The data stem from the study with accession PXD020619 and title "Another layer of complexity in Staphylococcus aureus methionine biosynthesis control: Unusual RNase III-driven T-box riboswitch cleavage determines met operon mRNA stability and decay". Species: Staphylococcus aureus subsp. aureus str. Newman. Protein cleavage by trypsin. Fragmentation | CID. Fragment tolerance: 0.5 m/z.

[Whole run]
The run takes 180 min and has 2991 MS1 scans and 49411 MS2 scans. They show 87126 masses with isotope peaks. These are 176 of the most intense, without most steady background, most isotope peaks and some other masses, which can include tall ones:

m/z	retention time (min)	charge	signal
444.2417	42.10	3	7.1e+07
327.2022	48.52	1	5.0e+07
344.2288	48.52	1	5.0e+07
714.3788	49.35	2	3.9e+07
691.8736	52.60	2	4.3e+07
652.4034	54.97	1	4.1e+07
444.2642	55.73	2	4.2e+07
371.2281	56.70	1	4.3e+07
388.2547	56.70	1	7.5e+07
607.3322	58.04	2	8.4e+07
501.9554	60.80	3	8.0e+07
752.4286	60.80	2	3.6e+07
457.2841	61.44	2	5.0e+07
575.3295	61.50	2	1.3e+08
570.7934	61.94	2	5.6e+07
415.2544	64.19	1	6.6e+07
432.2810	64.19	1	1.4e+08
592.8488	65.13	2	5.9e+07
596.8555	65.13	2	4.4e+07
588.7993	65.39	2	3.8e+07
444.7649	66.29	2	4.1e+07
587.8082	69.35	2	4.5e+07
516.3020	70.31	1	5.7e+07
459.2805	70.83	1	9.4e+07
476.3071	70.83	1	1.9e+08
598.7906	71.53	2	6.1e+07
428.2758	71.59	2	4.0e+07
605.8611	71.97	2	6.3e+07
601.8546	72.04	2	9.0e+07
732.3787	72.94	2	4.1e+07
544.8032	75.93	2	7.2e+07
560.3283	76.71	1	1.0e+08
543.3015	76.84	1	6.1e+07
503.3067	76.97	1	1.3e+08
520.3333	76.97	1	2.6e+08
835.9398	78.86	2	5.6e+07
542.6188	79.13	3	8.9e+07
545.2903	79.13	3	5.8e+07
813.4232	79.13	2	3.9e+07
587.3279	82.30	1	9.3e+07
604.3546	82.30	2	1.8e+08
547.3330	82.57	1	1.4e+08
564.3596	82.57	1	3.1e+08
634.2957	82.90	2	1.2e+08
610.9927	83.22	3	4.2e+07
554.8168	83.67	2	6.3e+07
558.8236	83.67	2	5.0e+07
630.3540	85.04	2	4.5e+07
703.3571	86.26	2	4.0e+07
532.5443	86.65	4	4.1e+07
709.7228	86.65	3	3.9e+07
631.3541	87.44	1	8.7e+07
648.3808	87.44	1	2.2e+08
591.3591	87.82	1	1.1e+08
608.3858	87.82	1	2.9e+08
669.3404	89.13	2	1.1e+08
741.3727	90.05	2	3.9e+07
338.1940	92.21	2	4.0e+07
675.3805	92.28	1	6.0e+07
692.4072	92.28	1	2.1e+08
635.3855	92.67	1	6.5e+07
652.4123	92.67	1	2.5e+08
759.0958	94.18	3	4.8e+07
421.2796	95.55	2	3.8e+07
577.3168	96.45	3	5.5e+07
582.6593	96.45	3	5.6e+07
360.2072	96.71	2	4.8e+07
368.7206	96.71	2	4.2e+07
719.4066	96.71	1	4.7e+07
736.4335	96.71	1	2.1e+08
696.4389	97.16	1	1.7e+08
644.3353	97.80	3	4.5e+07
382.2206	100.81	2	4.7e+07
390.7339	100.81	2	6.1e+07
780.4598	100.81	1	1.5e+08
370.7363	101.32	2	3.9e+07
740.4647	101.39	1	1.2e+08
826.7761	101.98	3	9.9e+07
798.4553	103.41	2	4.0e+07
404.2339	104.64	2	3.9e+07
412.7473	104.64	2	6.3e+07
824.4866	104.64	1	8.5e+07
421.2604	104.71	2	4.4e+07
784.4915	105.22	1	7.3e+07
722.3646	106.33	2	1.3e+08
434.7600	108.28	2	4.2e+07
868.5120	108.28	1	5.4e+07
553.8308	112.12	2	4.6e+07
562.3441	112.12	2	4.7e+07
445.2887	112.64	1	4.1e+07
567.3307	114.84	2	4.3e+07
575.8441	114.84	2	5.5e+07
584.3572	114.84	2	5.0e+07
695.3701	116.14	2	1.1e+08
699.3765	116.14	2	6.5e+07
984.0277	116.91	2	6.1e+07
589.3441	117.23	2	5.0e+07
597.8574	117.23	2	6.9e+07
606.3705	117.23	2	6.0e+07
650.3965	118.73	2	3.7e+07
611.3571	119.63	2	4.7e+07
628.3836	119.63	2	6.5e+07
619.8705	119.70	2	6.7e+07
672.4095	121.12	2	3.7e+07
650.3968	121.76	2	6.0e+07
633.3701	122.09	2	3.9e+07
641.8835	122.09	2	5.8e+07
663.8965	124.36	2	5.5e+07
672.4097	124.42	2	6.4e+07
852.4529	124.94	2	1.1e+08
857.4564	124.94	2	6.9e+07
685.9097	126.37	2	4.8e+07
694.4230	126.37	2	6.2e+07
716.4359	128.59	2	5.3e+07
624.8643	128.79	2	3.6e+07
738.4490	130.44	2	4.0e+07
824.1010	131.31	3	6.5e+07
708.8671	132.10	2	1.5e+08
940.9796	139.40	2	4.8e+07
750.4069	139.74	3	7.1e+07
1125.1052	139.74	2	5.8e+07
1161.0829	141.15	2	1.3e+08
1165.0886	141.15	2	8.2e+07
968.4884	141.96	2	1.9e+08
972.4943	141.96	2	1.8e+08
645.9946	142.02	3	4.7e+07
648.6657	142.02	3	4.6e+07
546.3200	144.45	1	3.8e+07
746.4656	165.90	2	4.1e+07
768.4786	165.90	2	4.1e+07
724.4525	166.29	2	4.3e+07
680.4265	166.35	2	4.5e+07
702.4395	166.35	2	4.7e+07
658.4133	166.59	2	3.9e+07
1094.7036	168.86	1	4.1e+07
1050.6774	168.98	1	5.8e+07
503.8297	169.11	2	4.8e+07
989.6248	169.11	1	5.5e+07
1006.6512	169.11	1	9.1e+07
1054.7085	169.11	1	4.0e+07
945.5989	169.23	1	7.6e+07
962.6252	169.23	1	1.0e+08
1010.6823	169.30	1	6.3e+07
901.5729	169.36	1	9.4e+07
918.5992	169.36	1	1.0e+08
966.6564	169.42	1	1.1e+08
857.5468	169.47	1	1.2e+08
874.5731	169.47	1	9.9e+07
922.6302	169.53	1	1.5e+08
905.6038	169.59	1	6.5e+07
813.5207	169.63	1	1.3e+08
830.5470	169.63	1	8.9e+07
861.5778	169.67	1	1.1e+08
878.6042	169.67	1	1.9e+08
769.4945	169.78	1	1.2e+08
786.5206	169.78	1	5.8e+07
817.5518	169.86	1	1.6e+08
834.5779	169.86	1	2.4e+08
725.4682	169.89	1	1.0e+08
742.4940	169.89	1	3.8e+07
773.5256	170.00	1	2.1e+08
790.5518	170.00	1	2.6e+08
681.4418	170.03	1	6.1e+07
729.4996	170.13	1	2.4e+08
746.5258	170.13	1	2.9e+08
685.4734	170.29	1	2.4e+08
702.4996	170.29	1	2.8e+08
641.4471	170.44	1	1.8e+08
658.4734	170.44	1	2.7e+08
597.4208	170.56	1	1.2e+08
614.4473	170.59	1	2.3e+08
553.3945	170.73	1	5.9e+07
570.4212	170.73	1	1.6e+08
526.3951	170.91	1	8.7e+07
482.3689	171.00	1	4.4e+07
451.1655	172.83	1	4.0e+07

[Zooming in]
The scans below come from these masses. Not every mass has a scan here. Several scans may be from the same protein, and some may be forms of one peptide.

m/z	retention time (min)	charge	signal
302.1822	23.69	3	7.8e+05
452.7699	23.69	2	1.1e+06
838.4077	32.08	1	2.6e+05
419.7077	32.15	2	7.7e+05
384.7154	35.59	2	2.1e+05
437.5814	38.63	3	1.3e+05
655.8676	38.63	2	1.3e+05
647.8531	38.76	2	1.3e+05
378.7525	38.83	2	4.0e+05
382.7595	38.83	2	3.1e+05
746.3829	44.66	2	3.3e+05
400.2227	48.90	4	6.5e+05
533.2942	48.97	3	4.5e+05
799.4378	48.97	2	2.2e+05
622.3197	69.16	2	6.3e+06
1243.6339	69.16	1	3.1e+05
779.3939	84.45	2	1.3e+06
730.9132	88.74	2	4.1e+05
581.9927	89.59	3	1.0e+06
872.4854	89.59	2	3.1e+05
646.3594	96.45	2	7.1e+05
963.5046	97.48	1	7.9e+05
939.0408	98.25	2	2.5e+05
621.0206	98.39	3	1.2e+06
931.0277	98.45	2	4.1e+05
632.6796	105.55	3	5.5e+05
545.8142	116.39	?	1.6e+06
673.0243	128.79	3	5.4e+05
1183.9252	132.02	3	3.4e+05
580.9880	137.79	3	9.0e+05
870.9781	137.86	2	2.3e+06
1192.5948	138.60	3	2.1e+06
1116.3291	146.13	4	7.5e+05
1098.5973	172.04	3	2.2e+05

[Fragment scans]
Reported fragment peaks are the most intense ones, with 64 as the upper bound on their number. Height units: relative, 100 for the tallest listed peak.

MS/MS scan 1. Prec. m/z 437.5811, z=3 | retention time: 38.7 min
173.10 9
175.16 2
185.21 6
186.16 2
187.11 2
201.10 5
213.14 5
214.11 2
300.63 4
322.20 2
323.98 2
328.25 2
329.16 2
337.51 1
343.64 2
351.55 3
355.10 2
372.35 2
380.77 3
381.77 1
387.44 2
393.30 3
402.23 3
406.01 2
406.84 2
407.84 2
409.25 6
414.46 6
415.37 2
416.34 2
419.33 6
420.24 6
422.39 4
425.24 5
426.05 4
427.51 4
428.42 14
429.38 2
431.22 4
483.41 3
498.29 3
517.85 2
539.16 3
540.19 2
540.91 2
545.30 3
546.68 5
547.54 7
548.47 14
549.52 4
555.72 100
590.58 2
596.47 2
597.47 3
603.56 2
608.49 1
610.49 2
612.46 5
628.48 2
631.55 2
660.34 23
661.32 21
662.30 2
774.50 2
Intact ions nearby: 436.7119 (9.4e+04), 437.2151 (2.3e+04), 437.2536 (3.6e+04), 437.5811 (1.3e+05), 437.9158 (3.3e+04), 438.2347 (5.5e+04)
Sequences that fit:
1. SLDK[+8.0142]VYNQTVK[+8.0142] - 98%
From: Leucine--tRNA ligase (leuS, A6QHU1)
Fragment ions:
ion	m/z
y4	483.41
y5	597.47
y6++	380.77
y9++	555.72
y10++	612.46
b2	201.10
a2	173.10

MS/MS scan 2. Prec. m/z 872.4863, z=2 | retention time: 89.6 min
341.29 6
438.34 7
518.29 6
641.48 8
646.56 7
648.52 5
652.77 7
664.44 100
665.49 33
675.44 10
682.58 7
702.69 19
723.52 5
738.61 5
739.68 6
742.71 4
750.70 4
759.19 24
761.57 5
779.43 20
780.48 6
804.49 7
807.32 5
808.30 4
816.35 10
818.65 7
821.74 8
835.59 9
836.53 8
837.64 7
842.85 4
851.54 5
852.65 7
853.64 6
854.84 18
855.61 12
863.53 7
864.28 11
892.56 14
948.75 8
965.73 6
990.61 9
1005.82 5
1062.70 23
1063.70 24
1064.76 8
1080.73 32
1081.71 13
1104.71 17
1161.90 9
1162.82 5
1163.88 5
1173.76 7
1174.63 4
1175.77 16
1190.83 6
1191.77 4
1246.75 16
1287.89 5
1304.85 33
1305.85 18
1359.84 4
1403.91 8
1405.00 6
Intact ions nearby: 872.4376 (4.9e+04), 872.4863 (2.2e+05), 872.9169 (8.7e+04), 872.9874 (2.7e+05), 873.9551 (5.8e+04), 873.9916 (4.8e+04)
Sequences that fit:
1. LNIVNQGLLDPEKYK - 99%
From: UPF0435 protein SAV1880 (SAV1880, Q99T01)
Fragment ions:
ion	m/z
y3	438.34
y5	664.44
y6	779.43
y7	892.56
y9	1062.70
y10	1190.83
y11	1304.85
y12	1403.91
y12++	702.69
y13++	759.19
y14++	816.35
b3	341.29
b6	682.58
b8	852.65
b9	965.73
b10	1080.73
y6-H2O	761.57
y10-NH3	1173.76
b8-NH3	835.59
b9-NH3	948.75
b10-NH3	1063.70
y5 M+1	665.49
y6 M+1	780.48
b10-NH3 M+1	1064.76
b10 M+1	1081.71
y10-NH3 M+1	1174.63
y10 M+1	1191.77
y11 M+1	1305.85
y12 M+1	1405.00

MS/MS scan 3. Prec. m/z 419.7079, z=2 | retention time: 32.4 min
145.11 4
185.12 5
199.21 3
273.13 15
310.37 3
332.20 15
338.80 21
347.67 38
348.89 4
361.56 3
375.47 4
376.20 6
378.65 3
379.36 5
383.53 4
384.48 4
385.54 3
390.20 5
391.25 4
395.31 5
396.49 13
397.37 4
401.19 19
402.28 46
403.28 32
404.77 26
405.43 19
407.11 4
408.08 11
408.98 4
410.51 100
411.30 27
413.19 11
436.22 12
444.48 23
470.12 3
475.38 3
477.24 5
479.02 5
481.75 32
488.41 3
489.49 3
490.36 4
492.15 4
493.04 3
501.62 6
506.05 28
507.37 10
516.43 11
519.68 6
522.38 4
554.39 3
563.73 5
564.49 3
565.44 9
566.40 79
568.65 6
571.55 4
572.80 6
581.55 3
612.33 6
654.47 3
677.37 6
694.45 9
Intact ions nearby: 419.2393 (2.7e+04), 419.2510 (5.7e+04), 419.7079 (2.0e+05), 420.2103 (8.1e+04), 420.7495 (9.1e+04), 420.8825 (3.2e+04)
Sequences that fit:
1. SGQYAFR[+10.0083] - 99%
From: Large ribosomal subunit protein bL20 (rplT, A6QHL2)
Fragment ions:
ion	m/z
y1	185.12
y2	332.20
y3	403.28
y4	566.40
y5	694.45
y5++	347.67
b2	145.11
b3	273.13
b4	436.22
b5	507.37
b6	654.47
y5-NH3	677.37
precursor-H2O++	410.51

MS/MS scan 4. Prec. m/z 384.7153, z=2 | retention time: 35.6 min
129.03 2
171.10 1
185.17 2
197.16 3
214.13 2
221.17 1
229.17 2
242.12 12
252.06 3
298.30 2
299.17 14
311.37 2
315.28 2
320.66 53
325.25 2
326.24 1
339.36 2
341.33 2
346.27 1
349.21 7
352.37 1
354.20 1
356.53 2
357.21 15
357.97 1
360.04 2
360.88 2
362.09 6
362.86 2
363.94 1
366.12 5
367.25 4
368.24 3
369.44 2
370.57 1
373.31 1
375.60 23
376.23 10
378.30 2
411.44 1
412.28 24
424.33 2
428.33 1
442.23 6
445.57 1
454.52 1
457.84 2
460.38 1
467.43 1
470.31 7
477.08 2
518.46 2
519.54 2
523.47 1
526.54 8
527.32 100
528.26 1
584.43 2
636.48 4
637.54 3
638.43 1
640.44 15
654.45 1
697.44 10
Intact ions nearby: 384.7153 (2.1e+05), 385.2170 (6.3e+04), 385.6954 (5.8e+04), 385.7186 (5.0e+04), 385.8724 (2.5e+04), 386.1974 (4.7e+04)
Sequences that fit:
1. AGIDINR[+10.0083] - 99%
From: Large ribosomal subunit protein bL20 (rplT, A6QHL2)
Fragment ions:
ion	m/z
y1	185.17
y2	299.17
y3	412.28
y4	527.32
y5	640.44
y5++	320.66
y6	697.44
y6++	349.21
b2	129.03
b3	242.12
b4	357.21
b5	470.31
precursor-H2O++	375.60
y4 M+1	528.26

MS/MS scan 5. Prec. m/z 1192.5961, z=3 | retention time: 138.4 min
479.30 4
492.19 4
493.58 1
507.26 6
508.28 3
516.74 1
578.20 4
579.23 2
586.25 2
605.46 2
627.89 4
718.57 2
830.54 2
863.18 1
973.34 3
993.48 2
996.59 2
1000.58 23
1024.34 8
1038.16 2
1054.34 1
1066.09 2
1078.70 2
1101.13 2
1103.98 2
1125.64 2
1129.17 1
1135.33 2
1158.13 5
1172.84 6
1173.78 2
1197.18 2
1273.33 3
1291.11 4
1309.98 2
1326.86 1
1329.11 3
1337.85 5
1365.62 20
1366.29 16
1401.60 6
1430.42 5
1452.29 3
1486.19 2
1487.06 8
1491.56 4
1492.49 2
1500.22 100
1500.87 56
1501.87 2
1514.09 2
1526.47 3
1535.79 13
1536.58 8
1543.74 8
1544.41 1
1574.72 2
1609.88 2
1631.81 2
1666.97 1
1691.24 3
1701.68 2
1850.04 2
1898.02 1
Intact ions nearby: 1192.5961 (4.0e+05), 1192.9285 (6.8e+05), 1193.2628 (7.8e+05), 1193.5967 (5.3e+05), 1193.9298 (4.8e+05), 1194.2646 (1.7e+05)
Sequences that fit:
1. [+26.0157]-LGFYAPTAGQEASQLASQYALEKEDYILPGYR - 35%
From: Pyruvate dehydrogenase E1 component subunit alpha (pdhA, P60089), if the peptide is right
Fragment ions:
ion	m/z
y4	492.19
y16++	973.34
y20++	1172.84
y27++	1500.22
y28+++	1024.34
b4	507.26
b5	578.20
b16	1631.81
b15-NH3	1543.74
a4	479.30
y11-NH3 or y24++	1365.62
b4 M+1	508.28
b5 M+1	579.23

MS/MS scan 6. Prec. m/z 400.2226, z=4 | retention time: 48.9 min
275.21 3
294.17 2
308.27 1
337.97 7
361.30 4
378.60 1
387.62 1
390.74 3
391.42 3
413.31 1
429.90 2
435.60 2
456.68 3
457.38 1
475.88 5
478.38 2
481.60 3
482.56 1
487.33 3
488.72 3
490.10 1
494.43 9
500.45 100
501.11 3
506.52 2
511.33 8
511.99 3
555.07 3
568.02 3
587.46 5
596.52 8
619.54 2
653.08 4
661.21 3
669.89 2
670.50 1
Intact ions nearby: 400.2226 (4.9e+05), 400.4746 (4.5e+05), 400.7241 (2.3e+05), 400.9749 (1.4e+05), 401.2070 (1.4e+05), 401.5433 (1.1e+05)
Sequences that fit:
1. VGHIGLYRDPETLK - 99%
From: Uracil phosphoribosyltransferase (upp, A6QIV6)
Fragment ions:
ion	m/z
y3	361.30
y8++	511.33
y9++	568.02
y10++	596.52
y11++	653.08
y13+++	500.45
b10++	555.07
y13-H2O+++	494.43

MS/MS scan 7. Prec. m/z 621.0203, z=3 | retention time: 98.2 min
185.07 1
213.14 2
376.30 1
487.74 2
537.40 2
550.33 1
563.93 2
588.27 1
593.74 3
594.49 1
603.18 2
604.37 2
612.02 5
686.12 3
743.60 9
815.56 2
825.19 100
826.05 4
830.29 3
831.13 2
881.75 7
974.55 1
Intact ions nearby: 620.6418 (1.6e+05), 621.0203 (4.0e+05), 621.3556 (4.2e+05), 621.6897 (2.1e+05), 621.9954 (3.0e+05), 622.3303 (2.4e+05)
Sequences that fit:
1. VLYDLAIVPTKEPFQK - 99%
From: Leucine--tRNA ligase (leuS, A6QHU1)
Fragment ions:
ion	m/z
y8	974.55
y9++	537.40
y10++	593.74
y12++	686.12
y13++	743.60
y14++	825.19
y15++	881.75
b2	213.14
b3	376.30
b5	604.37

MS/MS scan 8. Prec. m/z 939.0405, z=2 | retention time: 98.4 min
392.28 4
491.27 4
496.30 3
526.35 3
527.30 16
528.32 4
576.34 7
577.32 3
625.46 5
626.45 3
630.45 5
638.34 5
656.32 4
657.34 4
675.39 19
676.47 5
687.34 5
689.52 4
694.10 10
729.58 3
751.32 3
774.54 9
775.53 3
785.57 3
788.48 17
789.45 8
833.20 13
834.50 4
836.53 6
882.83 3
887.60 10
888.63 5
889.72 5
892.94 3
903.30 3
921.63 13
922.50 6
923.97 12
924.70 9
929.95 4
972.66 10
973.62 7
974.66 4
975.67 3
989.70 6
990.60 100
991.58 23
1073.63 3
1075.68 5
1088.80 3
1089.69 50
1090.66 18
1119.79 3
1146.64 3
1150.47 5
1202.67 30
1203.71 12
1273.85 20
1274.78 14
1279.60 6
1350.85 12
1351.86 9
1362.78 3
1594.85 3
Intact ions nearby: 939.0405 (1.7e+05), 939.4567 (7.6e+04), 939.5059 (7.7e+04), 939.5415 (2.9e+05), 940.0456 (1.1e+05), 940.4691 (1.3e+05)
Against scan 7, this peptide measures about 16.03 Da heavier. Shifted by that mass, divided by the ion's charge: that scan's y8 to 990.60, y12++ to 694.10, y14++ to 833.20.
Sequences that fit:
1. VLYDLAIVPTK[+8.0142]EPFQK[+8.0142] - 99%
From: Leucine--tRNA ligase (leuS, A6QHU1)
Fragment ions:
ion	m/z
y4	527.30
y5	656.32
y8	990.60
y9	1089.69
y10	1202.67
y11	1273.85
y12++	694.10
y14++	833.20
b4	491.27
b6	675.39
b7	788.48
b8	887.60
b12	1350.85
b14	1594.85
y5-H2O	638.34
y6-H2O	774.54
y8-H2O	972.66
b6-H2O	657.34
a5	576.34
y4 M+1	528.32
b6 M+1	676.47
b7 M+1	789.45
b8 M+1	888.63
y8 M+1	991.58
y9 M+1	1090.66
y10 M+1	1203.71
y11 M+1	1274.78
b12 M+1	1351.86

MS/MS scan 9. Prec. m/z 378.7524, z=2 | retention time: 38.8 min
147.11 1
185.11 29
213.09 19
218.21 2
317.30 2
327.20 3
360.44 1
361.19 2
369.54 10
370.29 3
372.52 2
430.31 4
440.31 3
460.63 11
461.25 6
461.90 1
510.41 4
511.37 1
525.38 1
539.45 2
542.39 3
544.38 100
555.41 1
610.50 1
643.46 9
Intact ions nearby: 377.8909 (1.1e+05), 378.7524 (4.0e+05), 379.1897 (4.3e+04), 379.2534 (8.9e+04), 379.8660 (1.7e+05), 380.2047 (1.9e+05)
Sequences that fit:
1. LVNIVAK - 99%
From: Leucine--tRNA ligase (leuS, A6QHU1)
Fragment ions:
ion	m/z
y1	147.11
y2	218.21
y3	317.30
y4	430.31
y5	544.38
y6	643.46
b2	213.09
b3	327.20
b4	440.31
a2	185.11
precursor-H2O++	369.54

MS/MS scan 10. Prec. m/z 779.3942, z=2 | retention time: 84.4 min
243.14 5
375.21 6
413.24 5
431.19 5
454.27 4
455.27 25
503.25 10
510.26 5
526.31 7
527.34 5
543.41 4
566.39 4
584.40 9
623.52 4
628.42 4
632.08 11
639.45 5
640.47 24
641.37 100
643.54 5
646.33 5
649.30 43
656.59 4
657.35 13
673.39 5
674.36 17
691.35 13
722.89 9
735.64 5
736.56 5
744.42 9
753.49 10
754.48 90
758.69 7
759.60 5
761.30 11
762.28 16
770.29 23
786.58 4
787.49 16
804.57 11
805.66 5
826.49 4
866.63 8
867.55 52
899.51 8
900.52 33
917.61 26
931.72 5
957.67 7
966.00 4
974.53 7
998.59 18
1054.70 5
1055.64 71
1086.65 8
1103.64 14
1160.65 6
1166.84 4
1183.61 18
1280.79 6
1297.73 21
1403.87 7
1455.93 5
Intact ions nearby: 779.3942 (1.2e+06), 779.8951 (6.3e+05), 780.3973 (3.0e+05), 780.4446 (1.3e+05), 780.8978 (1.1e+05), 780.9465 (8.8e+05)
Sequences that fit:
1. LFNQGMILGEGNEK[+8.0142] - 99%
From: Leucine--tRNA ligase (leuS, A6QHU1)
Fragment ions:
ion	m/z
y4	455.27
y5	584.40
y6	641.37
y7	754.48
y8	867.55
y9	998.59
y10	1055.64
y11	1183.61
y12	1297.73
y12++	649.30
y13++	722.89
b3	375.21
b4	503.25
b6	691.35
b7	804.57
b8	917.61
b9	974.53
b10	1103.64
b11	1160.65
b13	1403.87
y5-H2O	566.39
y6-H2O	623.52
y12-H2O++	640.47
b2-H2O	243.14
b5-NH3	543.41
b6-H2O	673.39
b6-NH3	674.36
b7-H2O	786.58
b7-NH3	787.49
b8-H2O	899.51
b8-NH3	900.52
b9-NH3	957.67
b10-NH3	1086.65
precursor-H2O++	770.29
b7 M+1	805.66

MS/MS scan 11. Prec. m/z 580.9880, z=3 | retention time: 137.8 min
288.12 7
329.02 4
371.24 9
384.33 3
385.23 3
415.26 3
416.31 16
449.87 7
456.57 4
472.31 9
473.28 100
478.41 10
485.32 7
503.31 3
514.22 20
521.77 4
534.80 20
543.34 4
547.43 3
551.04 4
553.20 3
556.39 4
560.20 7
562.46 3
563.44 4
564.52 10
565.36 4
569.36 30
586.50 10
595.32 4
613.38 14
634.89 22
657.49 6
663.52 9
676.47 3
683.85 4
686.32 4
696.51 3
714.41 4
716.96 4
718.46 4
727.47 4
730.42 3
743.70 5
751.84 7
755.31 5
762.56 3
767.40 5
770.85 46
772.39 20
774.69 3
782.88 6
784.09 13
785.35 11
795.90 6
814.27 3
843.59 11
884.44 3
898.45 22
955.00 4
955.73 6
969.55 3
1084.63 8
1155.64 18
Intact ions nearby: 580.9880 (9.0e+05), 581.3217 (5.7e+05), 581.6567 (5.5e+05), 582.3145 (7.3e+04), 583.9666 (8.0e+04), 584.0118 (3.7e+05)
Sequences that fit:
1. LSPSEVTAIADALGQLR - 99%
From: UPF0435 protein SAV1880 (SAV1880, Q99T01)
Fragment ions:
ion	m/z
y2	288.12
y3	416.31
y4	473.28
y5	586.50
y6	657.49
y7	772.39
y8	843.59
y15++	770.85
b5	514.22
b6	613.38
b7	714.41
b8	785.35
b9	898.45
b9++	449.87
b10	969.55
b10++	485.32
b11	1084.63
b12	1155.64
b13++	634.89
b14++	663.52
b15++	727.47
b16++	784.09
b6-H2O	595.32
y5-NH3 or b12-H2O++	569.36

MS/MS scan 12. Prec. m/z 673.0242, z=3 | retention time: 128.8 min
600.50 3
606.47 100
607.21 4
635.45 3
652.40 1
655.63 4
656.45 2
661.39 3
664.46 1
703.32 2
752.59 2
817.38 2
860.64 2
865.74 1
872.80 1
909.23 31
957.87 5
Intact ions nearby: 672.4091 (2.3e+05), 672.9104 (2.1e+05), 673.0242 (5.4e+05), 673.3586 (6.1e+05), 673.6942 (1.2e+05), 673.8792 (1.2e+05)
Sequences that fit:
1. LSPSEVTAIADALGQLR[+10.0083]HE - 90%
From: a variant or close relative of UPF0435 protein SAV1880 (SAV1880, Q99T01)
Fragment ions:
ion	m/z
y16++	860.64
y17++	909.23
y17+++	606.47

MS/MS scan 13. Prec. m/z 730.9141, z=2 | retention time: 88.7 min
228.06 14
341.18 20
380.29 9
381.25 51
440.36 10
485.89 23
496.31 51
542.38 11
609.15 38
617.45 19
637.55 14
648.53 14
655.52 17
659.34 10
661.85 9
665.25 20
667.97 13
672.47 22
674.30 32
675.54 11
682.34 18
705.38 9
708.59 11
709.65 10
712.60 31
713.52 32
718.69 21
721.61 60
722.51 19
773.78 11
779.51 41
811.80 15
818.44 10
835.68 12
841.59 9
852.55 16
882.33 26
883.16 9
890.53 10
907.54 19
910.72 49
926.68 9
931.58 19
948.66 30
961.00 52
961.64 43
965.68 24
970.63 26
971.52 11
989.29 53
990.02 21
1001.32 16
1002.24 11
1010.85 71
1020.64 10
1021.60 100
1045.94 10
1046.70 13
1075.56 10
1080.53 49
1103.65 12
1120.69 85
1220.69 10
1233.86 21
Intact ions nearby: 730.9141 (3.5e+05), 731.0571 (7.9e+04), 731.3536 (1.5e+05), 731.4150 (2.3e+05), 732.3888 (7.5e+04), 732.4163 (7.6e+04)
Relative to scan 2, this peptide measures about 283.14 Da lighter. The peaks in common include that scan's b3, b6, b8, b9 and b10. Shifted by that mass: scan 2's y5 to 381.25 (y3 here), y6 to 496.31 (y4 here), y9 to 779.51 (y7 here), y10 to 907.54 (y8 here), y11 to 1021.60 (y9 here).
Sequences that fit:
1. LNIVNQGLLDPEK[+8.0142] - 99%
From: UPF0435 protein SAV1880 (SAV1880, Q99T01)
Fragment ions:
ion	m/z
y3	381.25
y4	496.31
y7	779.51
y8	907.54
y9	1021.60
y10	1120.69
y11	1233.86
y11++	617.45
y12++	674.30
b2	228.06
b3	341.18
b4	440.36
b6	682.34
b8	852.55
b9	965.68
b10	1080.53
y8-NH3	890.53
y10-NH3	1103.65

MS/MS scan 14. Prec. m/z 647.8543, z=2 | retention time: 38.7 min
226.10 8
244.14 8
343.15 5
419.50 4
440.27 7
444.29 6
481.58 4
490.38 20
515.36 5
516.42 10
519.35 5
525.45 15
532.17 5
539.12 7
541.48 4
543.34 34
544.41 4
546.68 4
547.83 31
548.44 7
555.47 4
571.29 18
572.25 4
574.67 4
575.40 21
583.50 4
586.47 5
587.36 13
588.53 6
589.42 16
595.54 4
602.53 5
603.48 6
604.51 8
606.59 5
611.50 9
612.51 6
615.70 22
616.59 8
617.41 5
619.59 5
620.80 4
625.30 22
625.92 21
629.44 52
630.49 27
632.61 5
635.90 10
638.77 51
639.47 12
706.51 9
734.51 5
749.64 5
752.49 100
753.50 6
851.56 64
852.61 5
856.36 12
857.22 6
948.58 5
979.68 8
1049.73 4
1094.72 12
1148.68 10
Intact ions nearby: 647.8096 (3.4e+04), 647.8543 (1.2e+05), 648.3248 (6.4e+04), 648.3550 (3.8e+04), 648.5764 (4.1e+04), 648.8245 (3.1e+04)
Sequences that fit:
1. SLDKVYNQTVK - 99%
From: Leucine--tRNA ligase (leuS, A6QHU1)
Fragment ions:
ion	m/z
y5	589.42
y6	752.49
y7	851.56
y8	979.68
y8++	490.38
y9	1094.72
y9++	547.83
y10++	604.51
b4	444.29
b5	543.34
b6	706.51
b8	948.58
b9	1049.73
b10	1148.68
y6-H2O	734.51
a5	515.36
b5-H2O or b9++	525.45
precursor-H2O++	638.77
b5 M+1	544.41
y6 M+1	753.50
y7 M+1	852.61

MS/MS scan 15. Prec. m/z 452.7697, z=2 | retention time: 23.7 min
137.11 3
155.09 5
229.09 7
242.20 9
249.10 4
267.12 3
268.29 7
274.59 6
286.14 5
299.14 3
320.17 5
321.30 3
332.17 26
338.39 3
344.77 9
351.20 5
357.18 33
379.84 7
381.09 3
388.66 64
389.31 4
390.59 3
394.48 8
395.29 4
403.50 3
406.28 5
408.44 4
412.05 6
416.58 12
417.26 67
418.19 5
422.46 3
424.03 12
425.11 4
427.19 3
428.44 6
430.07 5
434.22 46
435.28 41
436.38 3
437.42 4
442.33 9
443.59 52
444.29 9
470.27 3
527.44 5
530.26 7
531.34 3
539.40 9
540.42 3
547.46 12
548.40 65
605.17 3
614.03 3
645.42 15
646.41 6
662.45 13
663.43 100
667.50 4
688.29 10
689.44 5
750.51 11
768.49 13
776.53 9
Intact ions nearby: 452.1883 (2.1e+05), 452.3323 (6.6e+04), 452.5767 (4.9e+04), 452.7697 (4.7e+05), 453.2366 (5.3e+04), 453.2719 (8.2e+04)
Relative to scan 4, the neutral mass is about 136.11 Da heavier. Recurring here: that scan's b3, b4 and b5. Moved by the same mass, divided by the ion's charge: that scan's y1 to 321.30 (y2 here), y3 to 548.40 (y4 here), y4 to 663.43 (y5 here), y5 to 776.53 (y6 here), y5++ to 388.66 (y6++ here).
Sequences that fit:
1. AGIDINR[+10.0083]K[+8.0142] - 99%
From: Large ribosomal subunit protein bL20 (rplT, A6QHL2)
Fragment ions:
ion	m/z
y1	155.09
y2	321.30
y4	548.40
y5	663.43
y5++	332.17
y6	776.53
y6++	388.66
b3	242.20
b4	357.18
b5	470.27
b7	750.51
y1-H2O	137.11
y5-H2O	645.42
a5	442.33
y3-H2O or y7++	417.26
precursor-H2O++	443.59

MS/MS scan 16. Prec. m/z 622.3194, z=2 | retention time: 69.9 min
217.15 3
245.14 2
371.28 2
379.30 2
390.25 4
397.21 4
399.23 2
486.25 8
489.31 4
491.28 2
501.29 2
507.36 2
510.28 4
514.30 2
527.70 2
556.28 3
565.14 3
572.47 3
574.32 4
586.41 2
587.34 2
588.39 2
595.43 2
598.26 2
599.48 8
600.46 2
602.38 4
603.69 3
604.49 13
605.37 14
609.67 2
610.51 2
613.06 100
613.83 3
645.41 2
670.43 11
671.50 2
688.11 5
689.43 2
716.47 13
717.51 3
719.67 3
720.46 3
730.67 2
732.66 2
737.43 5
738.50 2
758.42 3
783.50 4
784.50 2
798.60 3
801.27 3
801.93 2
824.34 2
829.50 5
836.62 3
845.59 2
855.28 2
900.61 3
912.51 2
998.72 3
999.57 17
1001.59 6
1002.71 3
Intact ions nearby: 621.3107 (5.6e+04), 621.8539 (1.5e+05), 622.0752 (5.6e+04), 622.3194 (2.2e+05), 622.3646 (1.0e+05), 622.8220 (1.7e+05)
Sequences that fit:
1. MLSEIAISDEK[+8.0142] - 99%
From: Large ribosomal subunit protein bL20 (rplT, A6QHL2)
Fragment ions:
ion	m/z
y3	399.23
y4	486.25
y5	599.48
y6	670.43
y7	783.50
y9	999.57
b2	245.14
b5	574.32
b6	645.41
b7	758.42
b5-H2O	556.28
a2	217.15
precursor-H2O++	613.06
y5 M+1	600.46
y6 M+1	671.50
y7 M+1	784.50

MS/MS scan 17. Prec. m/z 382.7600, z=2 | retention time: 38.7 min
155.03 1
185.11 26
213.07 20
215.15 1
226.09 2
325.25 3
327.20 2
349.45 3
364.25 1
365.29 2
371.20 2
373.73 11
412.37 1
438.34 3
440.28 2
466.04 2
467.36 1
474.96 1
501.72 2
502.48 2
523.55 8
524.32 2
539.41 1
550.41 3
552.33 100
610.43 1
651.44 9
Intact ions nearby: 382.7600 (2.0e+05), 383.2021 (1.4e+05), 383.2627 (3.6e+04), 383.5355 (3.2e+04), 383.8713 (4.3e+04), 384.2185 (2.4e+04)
Relative to scan 9, the neutral mass is about 8.02 Da heavier. Recurring here: scan 9's b2, b3 and b4. Moved by the same mass: scan 9's y2 to 226.09, y3 to 325.25, y4 to 438.34, y5 to 552.33, y6 to 651.44.
Sequences that fit:
1. LVNIVAK[+8.0142] - 99%
From: Leucine--tRNA ligase (leuS, A6QHU1)
Fragment ions:
ion	m/z
y2	226.09
y3	325.25
y4	438.34
y5	552.33
y6	651.44
b2	213.07
b3	327.20
b4	440.28
b6	610.43
a2	185.11
precursor-H2O++	373.73

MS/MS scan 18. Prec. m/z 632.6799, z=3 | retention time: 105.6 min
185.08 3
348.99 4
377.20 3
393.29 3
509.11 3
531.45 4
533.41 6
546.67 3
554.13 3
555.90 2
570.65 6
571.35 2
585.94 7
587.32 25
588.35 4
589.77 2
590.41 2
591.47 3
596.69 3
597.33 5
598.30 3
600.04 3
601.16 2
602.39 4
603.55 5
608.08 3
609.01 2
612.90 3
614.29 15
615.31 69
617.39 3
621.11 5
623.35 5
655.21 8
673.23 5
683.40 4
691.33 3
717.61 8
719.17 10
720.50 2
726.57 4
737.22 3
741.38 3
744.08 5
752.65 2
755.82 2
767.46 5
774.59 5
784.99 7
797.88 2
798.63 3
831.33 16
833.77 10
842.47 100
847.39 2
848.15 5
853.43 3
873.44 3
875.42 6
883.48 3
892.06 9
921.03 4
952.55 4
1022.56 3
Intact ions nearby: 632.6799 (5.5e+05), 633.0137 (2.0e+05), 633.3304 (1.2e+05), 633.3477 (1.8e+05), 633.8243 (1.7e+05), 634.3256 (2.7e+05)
Sequences that fit:
1. LVDERIPEINWVEGVK - 99%
From: Haloacid dehalogenase-like hydrolase (NWMN_0517, A0A0H3K6G3)
Fragment ions:
ion	m/z
y5	531.45
y6	717.61
y7	831.33
y10++	585.94
y12++	720.50
y13++	784.99
y14++	842.47
y15++	892.06
b8	952.55
b9++	533.41
b10++	590.41
b11++	683.40
y14-H2O++ or y14-NH3++	833.77

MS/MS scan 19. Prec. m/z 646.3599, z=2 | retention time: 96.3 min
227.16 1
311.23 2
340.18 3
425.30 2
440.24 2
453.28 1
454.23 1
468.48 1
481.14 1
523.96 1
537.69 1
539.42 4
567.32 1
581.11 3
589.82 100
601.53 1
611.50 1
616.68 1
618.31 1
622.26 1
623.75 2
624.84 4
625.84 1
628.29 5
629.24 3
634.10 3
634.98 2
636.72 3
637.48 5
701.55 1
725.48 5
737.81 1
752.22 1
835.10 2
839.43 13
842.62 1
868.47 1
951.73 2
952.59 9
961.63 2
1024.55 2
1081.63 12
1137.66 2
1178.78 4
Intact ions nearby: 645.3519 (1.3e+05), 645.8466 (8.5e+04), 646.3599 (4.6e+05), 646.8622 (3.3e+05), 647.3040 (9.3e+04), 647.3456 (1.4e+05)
Sequences that fit:
1. IPEINWVEGVK[+8.0142] - 99%
From: Haloacid dehalogenase-like hydrolase (NWMN_0517, A0A0H3K6G3)
Fragment ions:
ion	m/z
y3	311.23
y4	440.24
y7	839.43
y8	952.59
y9	1081.63
y10	1178.78
y10++	589.82
b3	340.18
b5	567.32
b10	1137.66
precursor-H2O++	637.48

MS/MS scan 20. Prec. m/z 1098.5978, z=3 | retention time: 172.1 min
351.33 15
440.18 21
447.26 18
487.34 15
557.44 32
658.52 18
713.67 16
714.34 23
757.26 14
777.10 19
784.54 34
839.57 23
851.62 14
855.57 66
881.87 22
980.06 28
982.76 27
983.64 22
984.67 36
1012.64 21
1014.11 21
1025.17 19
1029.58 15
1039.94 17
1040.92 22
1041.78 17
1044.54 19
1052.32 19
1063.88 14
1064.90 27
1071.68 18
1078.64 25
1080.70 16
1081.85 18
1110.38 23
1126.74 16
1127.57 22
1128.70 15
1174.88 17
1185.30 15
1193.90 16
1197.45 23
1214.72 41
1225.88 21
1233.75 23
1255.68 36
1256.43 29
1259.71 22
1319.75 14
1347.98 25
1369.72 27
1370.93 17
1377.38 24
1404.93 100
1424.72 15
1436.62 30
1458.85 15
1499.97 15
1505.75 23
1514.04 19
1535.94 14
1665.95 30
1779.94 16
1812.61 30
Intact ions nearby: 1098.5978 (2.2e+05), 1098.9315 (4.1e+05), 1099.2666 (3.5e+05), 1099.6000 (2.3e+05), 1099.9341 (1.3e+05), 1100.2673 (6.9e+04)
Sequences that fit:
1. GNQFPEGVNALSPQIIIGAQYIQAAGVAFALK[+8.0142] - 90%
From: Pyruvate dehydrogenase E1 component subunit alpha (pdhA, P60089)
Fragment ions:
ion	m/z
y5	557.44
y8	784.54
y9	855.57
y10	983.64
y12	1259.71
y14	1458.85
y20++	1040.92
y28++	1424.72
b4	447.26
b11	1127.57
b12	1214.72
b15++	777.10
b16	1665.95
b24++	1255.68
b26++	1319.75
b28++	1404.93
b30++	1514.04
y11-H2O	1078.64
b11 M+1	1128.70

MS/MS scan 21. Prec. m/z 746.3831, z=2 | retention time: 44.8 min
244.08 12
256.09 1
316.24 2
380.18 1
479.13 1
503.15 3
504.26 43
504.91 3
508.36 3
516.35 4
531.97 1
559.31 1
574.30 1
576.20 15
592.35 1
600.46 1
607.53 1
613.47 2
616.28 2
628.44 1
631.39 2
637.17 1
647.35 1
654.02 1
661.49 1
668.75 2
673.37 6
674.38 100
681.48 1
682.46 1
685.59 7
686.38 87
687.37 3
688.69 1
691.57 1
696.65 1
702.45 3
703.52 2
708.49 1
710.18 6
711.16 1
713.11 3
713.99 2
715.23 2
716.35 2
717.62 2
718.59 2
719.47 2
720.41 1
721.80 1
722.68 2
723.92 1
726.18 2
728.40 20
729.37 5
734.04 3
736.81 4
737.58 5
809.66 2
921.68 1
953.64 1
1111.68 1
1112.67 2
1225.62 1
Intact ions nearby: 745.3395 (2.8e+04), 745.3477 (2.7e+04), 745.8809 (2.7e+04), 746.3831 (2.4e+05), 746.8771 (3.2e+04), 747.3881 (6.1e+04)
Sequences that fit: unknown

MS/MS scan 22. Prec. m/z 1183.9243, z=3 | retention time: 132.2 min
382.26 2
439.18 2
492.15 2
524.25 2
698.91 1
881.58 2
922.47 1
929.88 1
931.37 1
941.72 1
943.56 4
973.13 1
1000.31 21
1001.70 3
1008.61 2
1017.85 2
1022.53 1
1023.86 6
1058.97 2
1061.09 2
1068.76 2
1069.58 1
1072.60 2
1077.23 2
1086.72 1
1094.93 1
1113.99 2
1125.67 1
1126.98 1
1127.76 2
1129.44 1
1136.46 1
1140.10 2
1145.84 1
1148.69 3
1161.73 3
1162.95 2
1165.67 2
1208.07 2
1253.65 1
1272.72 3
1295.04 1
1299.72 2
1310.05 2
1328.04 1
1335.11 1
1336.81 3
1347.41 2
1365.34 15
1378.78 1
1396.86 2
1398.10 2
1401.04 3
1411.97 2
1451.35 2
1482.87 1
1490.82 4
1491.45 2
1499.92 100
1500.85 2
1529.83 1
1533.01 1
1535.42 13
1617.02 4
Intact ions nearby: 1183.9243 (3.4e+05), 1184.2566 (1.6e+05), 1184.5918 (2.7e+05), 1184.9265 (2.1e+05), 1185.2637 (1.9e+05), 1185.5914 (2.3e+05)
Sequences that fit:
1. LGFYAPTAGQEASQLASQYALEKEDYILPGYR - 99%
From: Pyruvate dehydrogenase E1 component subunit alpha (pdhA, P60089)
Fragment ions:
ion	m/z
y7	881.58
y22++	1272.72
y23++	1336.81
y24++	1365.34
y25++	1401.04
y27++	1499.92
y28++	1535.42
y28+++	1023.86
y29++	1617.02
y27-H2O++	1490.82
a5	524.25
y27+++ or y17-NH3++	1000.31

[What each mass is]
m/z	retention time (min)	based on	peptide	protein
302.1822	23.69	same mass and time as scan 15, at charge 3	AGIDINR[+10.0083]K[+8.0142]	rplT
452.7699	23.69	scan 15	AGIDINR[+10.0083]K[+8.0142]	rplT
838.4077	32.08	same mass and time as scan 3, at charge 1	SGQYAFR[+10.0083]	rplT
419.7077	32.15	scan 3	SGQYAFR[+10.0083]	rplT
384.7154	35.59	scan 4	AGIDINR[+10.0083]	rplT
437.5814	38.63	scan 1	SLDK[+8.0142]VYNQTVK[+8.0142]	leuS
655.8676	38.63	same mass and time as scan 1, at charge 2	SLDK[+8.0142]VYNQTVK[+8.0142]	leuS
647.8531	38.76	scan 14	SLDKVYNQTVK	leuS
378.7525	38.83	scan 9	LVNIVAK	leuS
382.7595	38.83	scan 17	LVNIVAK[+8.0142]	leuS
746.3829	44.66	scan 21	unknown	-
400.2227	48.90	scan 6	VGHIGLYRDPETLK	upp
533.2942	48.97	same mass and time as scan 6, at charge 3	VGHIGLYRDPETLK	upp
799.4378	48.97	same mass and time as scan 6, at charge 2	VGHIGLYRDPETLK	upp
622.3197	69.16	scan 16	MLSEIAISDEK[+8.0142]	rplT
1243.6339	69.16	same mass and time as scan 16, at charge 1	MLSEIAISDEK[+8.0142]	rplT
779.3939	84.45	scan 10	LFNQGMILGEGNEK[+8.0142]	leuS
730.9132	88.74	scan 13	LNIVNQGLLDPEK[+8.0142]	SAV1880
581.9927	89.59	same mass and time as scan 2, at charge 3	LNIVNQGLLDPEKYK	SAV1880
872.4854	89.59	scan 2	LNIVNQGLLDPEKYK	SAV1880
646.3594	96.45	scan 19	IPEINWVEGVK[+8.0142]	Haloacid dehalogenase-like hydrolase (A0A0H3K6G3)
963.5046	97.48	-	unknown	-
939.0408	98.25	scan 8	VLYDLAIVPTK[+8.0142]EPFQK[+8.0142]	leuS
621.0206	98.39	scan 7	VLYDLAIVPTKEPFQK	leuS
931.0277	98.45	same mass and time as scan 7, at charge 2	VLYDLAIVPTKEPFQK	leuS
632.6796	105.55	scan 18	LVDERIPEINWVEGVK	Haloacid dehalogenase-like hydrolase (A0A0H3K6G3)
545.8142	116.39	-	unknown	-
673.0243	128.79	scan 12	LSPSEVTAIADALGQLR[+10.0083]HE	a variant or close relative of SAV1880
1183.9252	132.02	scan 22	LGFYAPTAGQEASQLASQYALEKEDYILPGYR	pdhA
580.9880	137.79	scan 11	LSPSEVTAIADALGQLR	SAV1880
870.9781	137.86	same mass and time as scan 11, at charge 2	LSPSEVTAIADALGQLR	SAV1880
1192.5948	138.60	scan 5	[+26.0157]-LGFYAPTAGQEASQLASQYALEKEDYILPGYR (only a guess)	pdhA, if the peptide is right
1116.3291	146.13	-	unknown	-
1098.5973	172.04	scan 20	GNQFPEGVNALSPQIIIGAQYIQAAGVAFALK[+8.0142]	pdhA

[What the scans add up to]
- Scans 1, 7, 8, 9, 10, 14 and 17: 4 peptides of Leucine--tRNA ligase (leuS, A6QHU1). These scans cover residues 548-577, 653-663 and 799-805 of its 805 residues.
- Scans 2, 11, 12 and 13: 4 peptides of UPF0435 protein SAV1880 (SAV1880, Q99T01) or of its close relatives.
- Scans 3, 4, 15 and 16: 4 peptides of Large ribosomal subunit protein bL20 (rplT, A6QHL2). These scans cover residues 42-48 and 86-104 of its 118 residues.
- Scans 18 and 19: 2 peptides of Haloacid dehalogenase-like hydrolase (NWMN_0517, A0A0H3K6G3). These scans cover residues 90-105 of its 227 residues.
- Scans 20 and 22: 2 peptides of Pyruvate dehydrogenase E1 component subunit alpha (pdhA, P60089). These scans cover residues 74-105 and 130-161 of its 370 residues. Scan 5 may belong here too.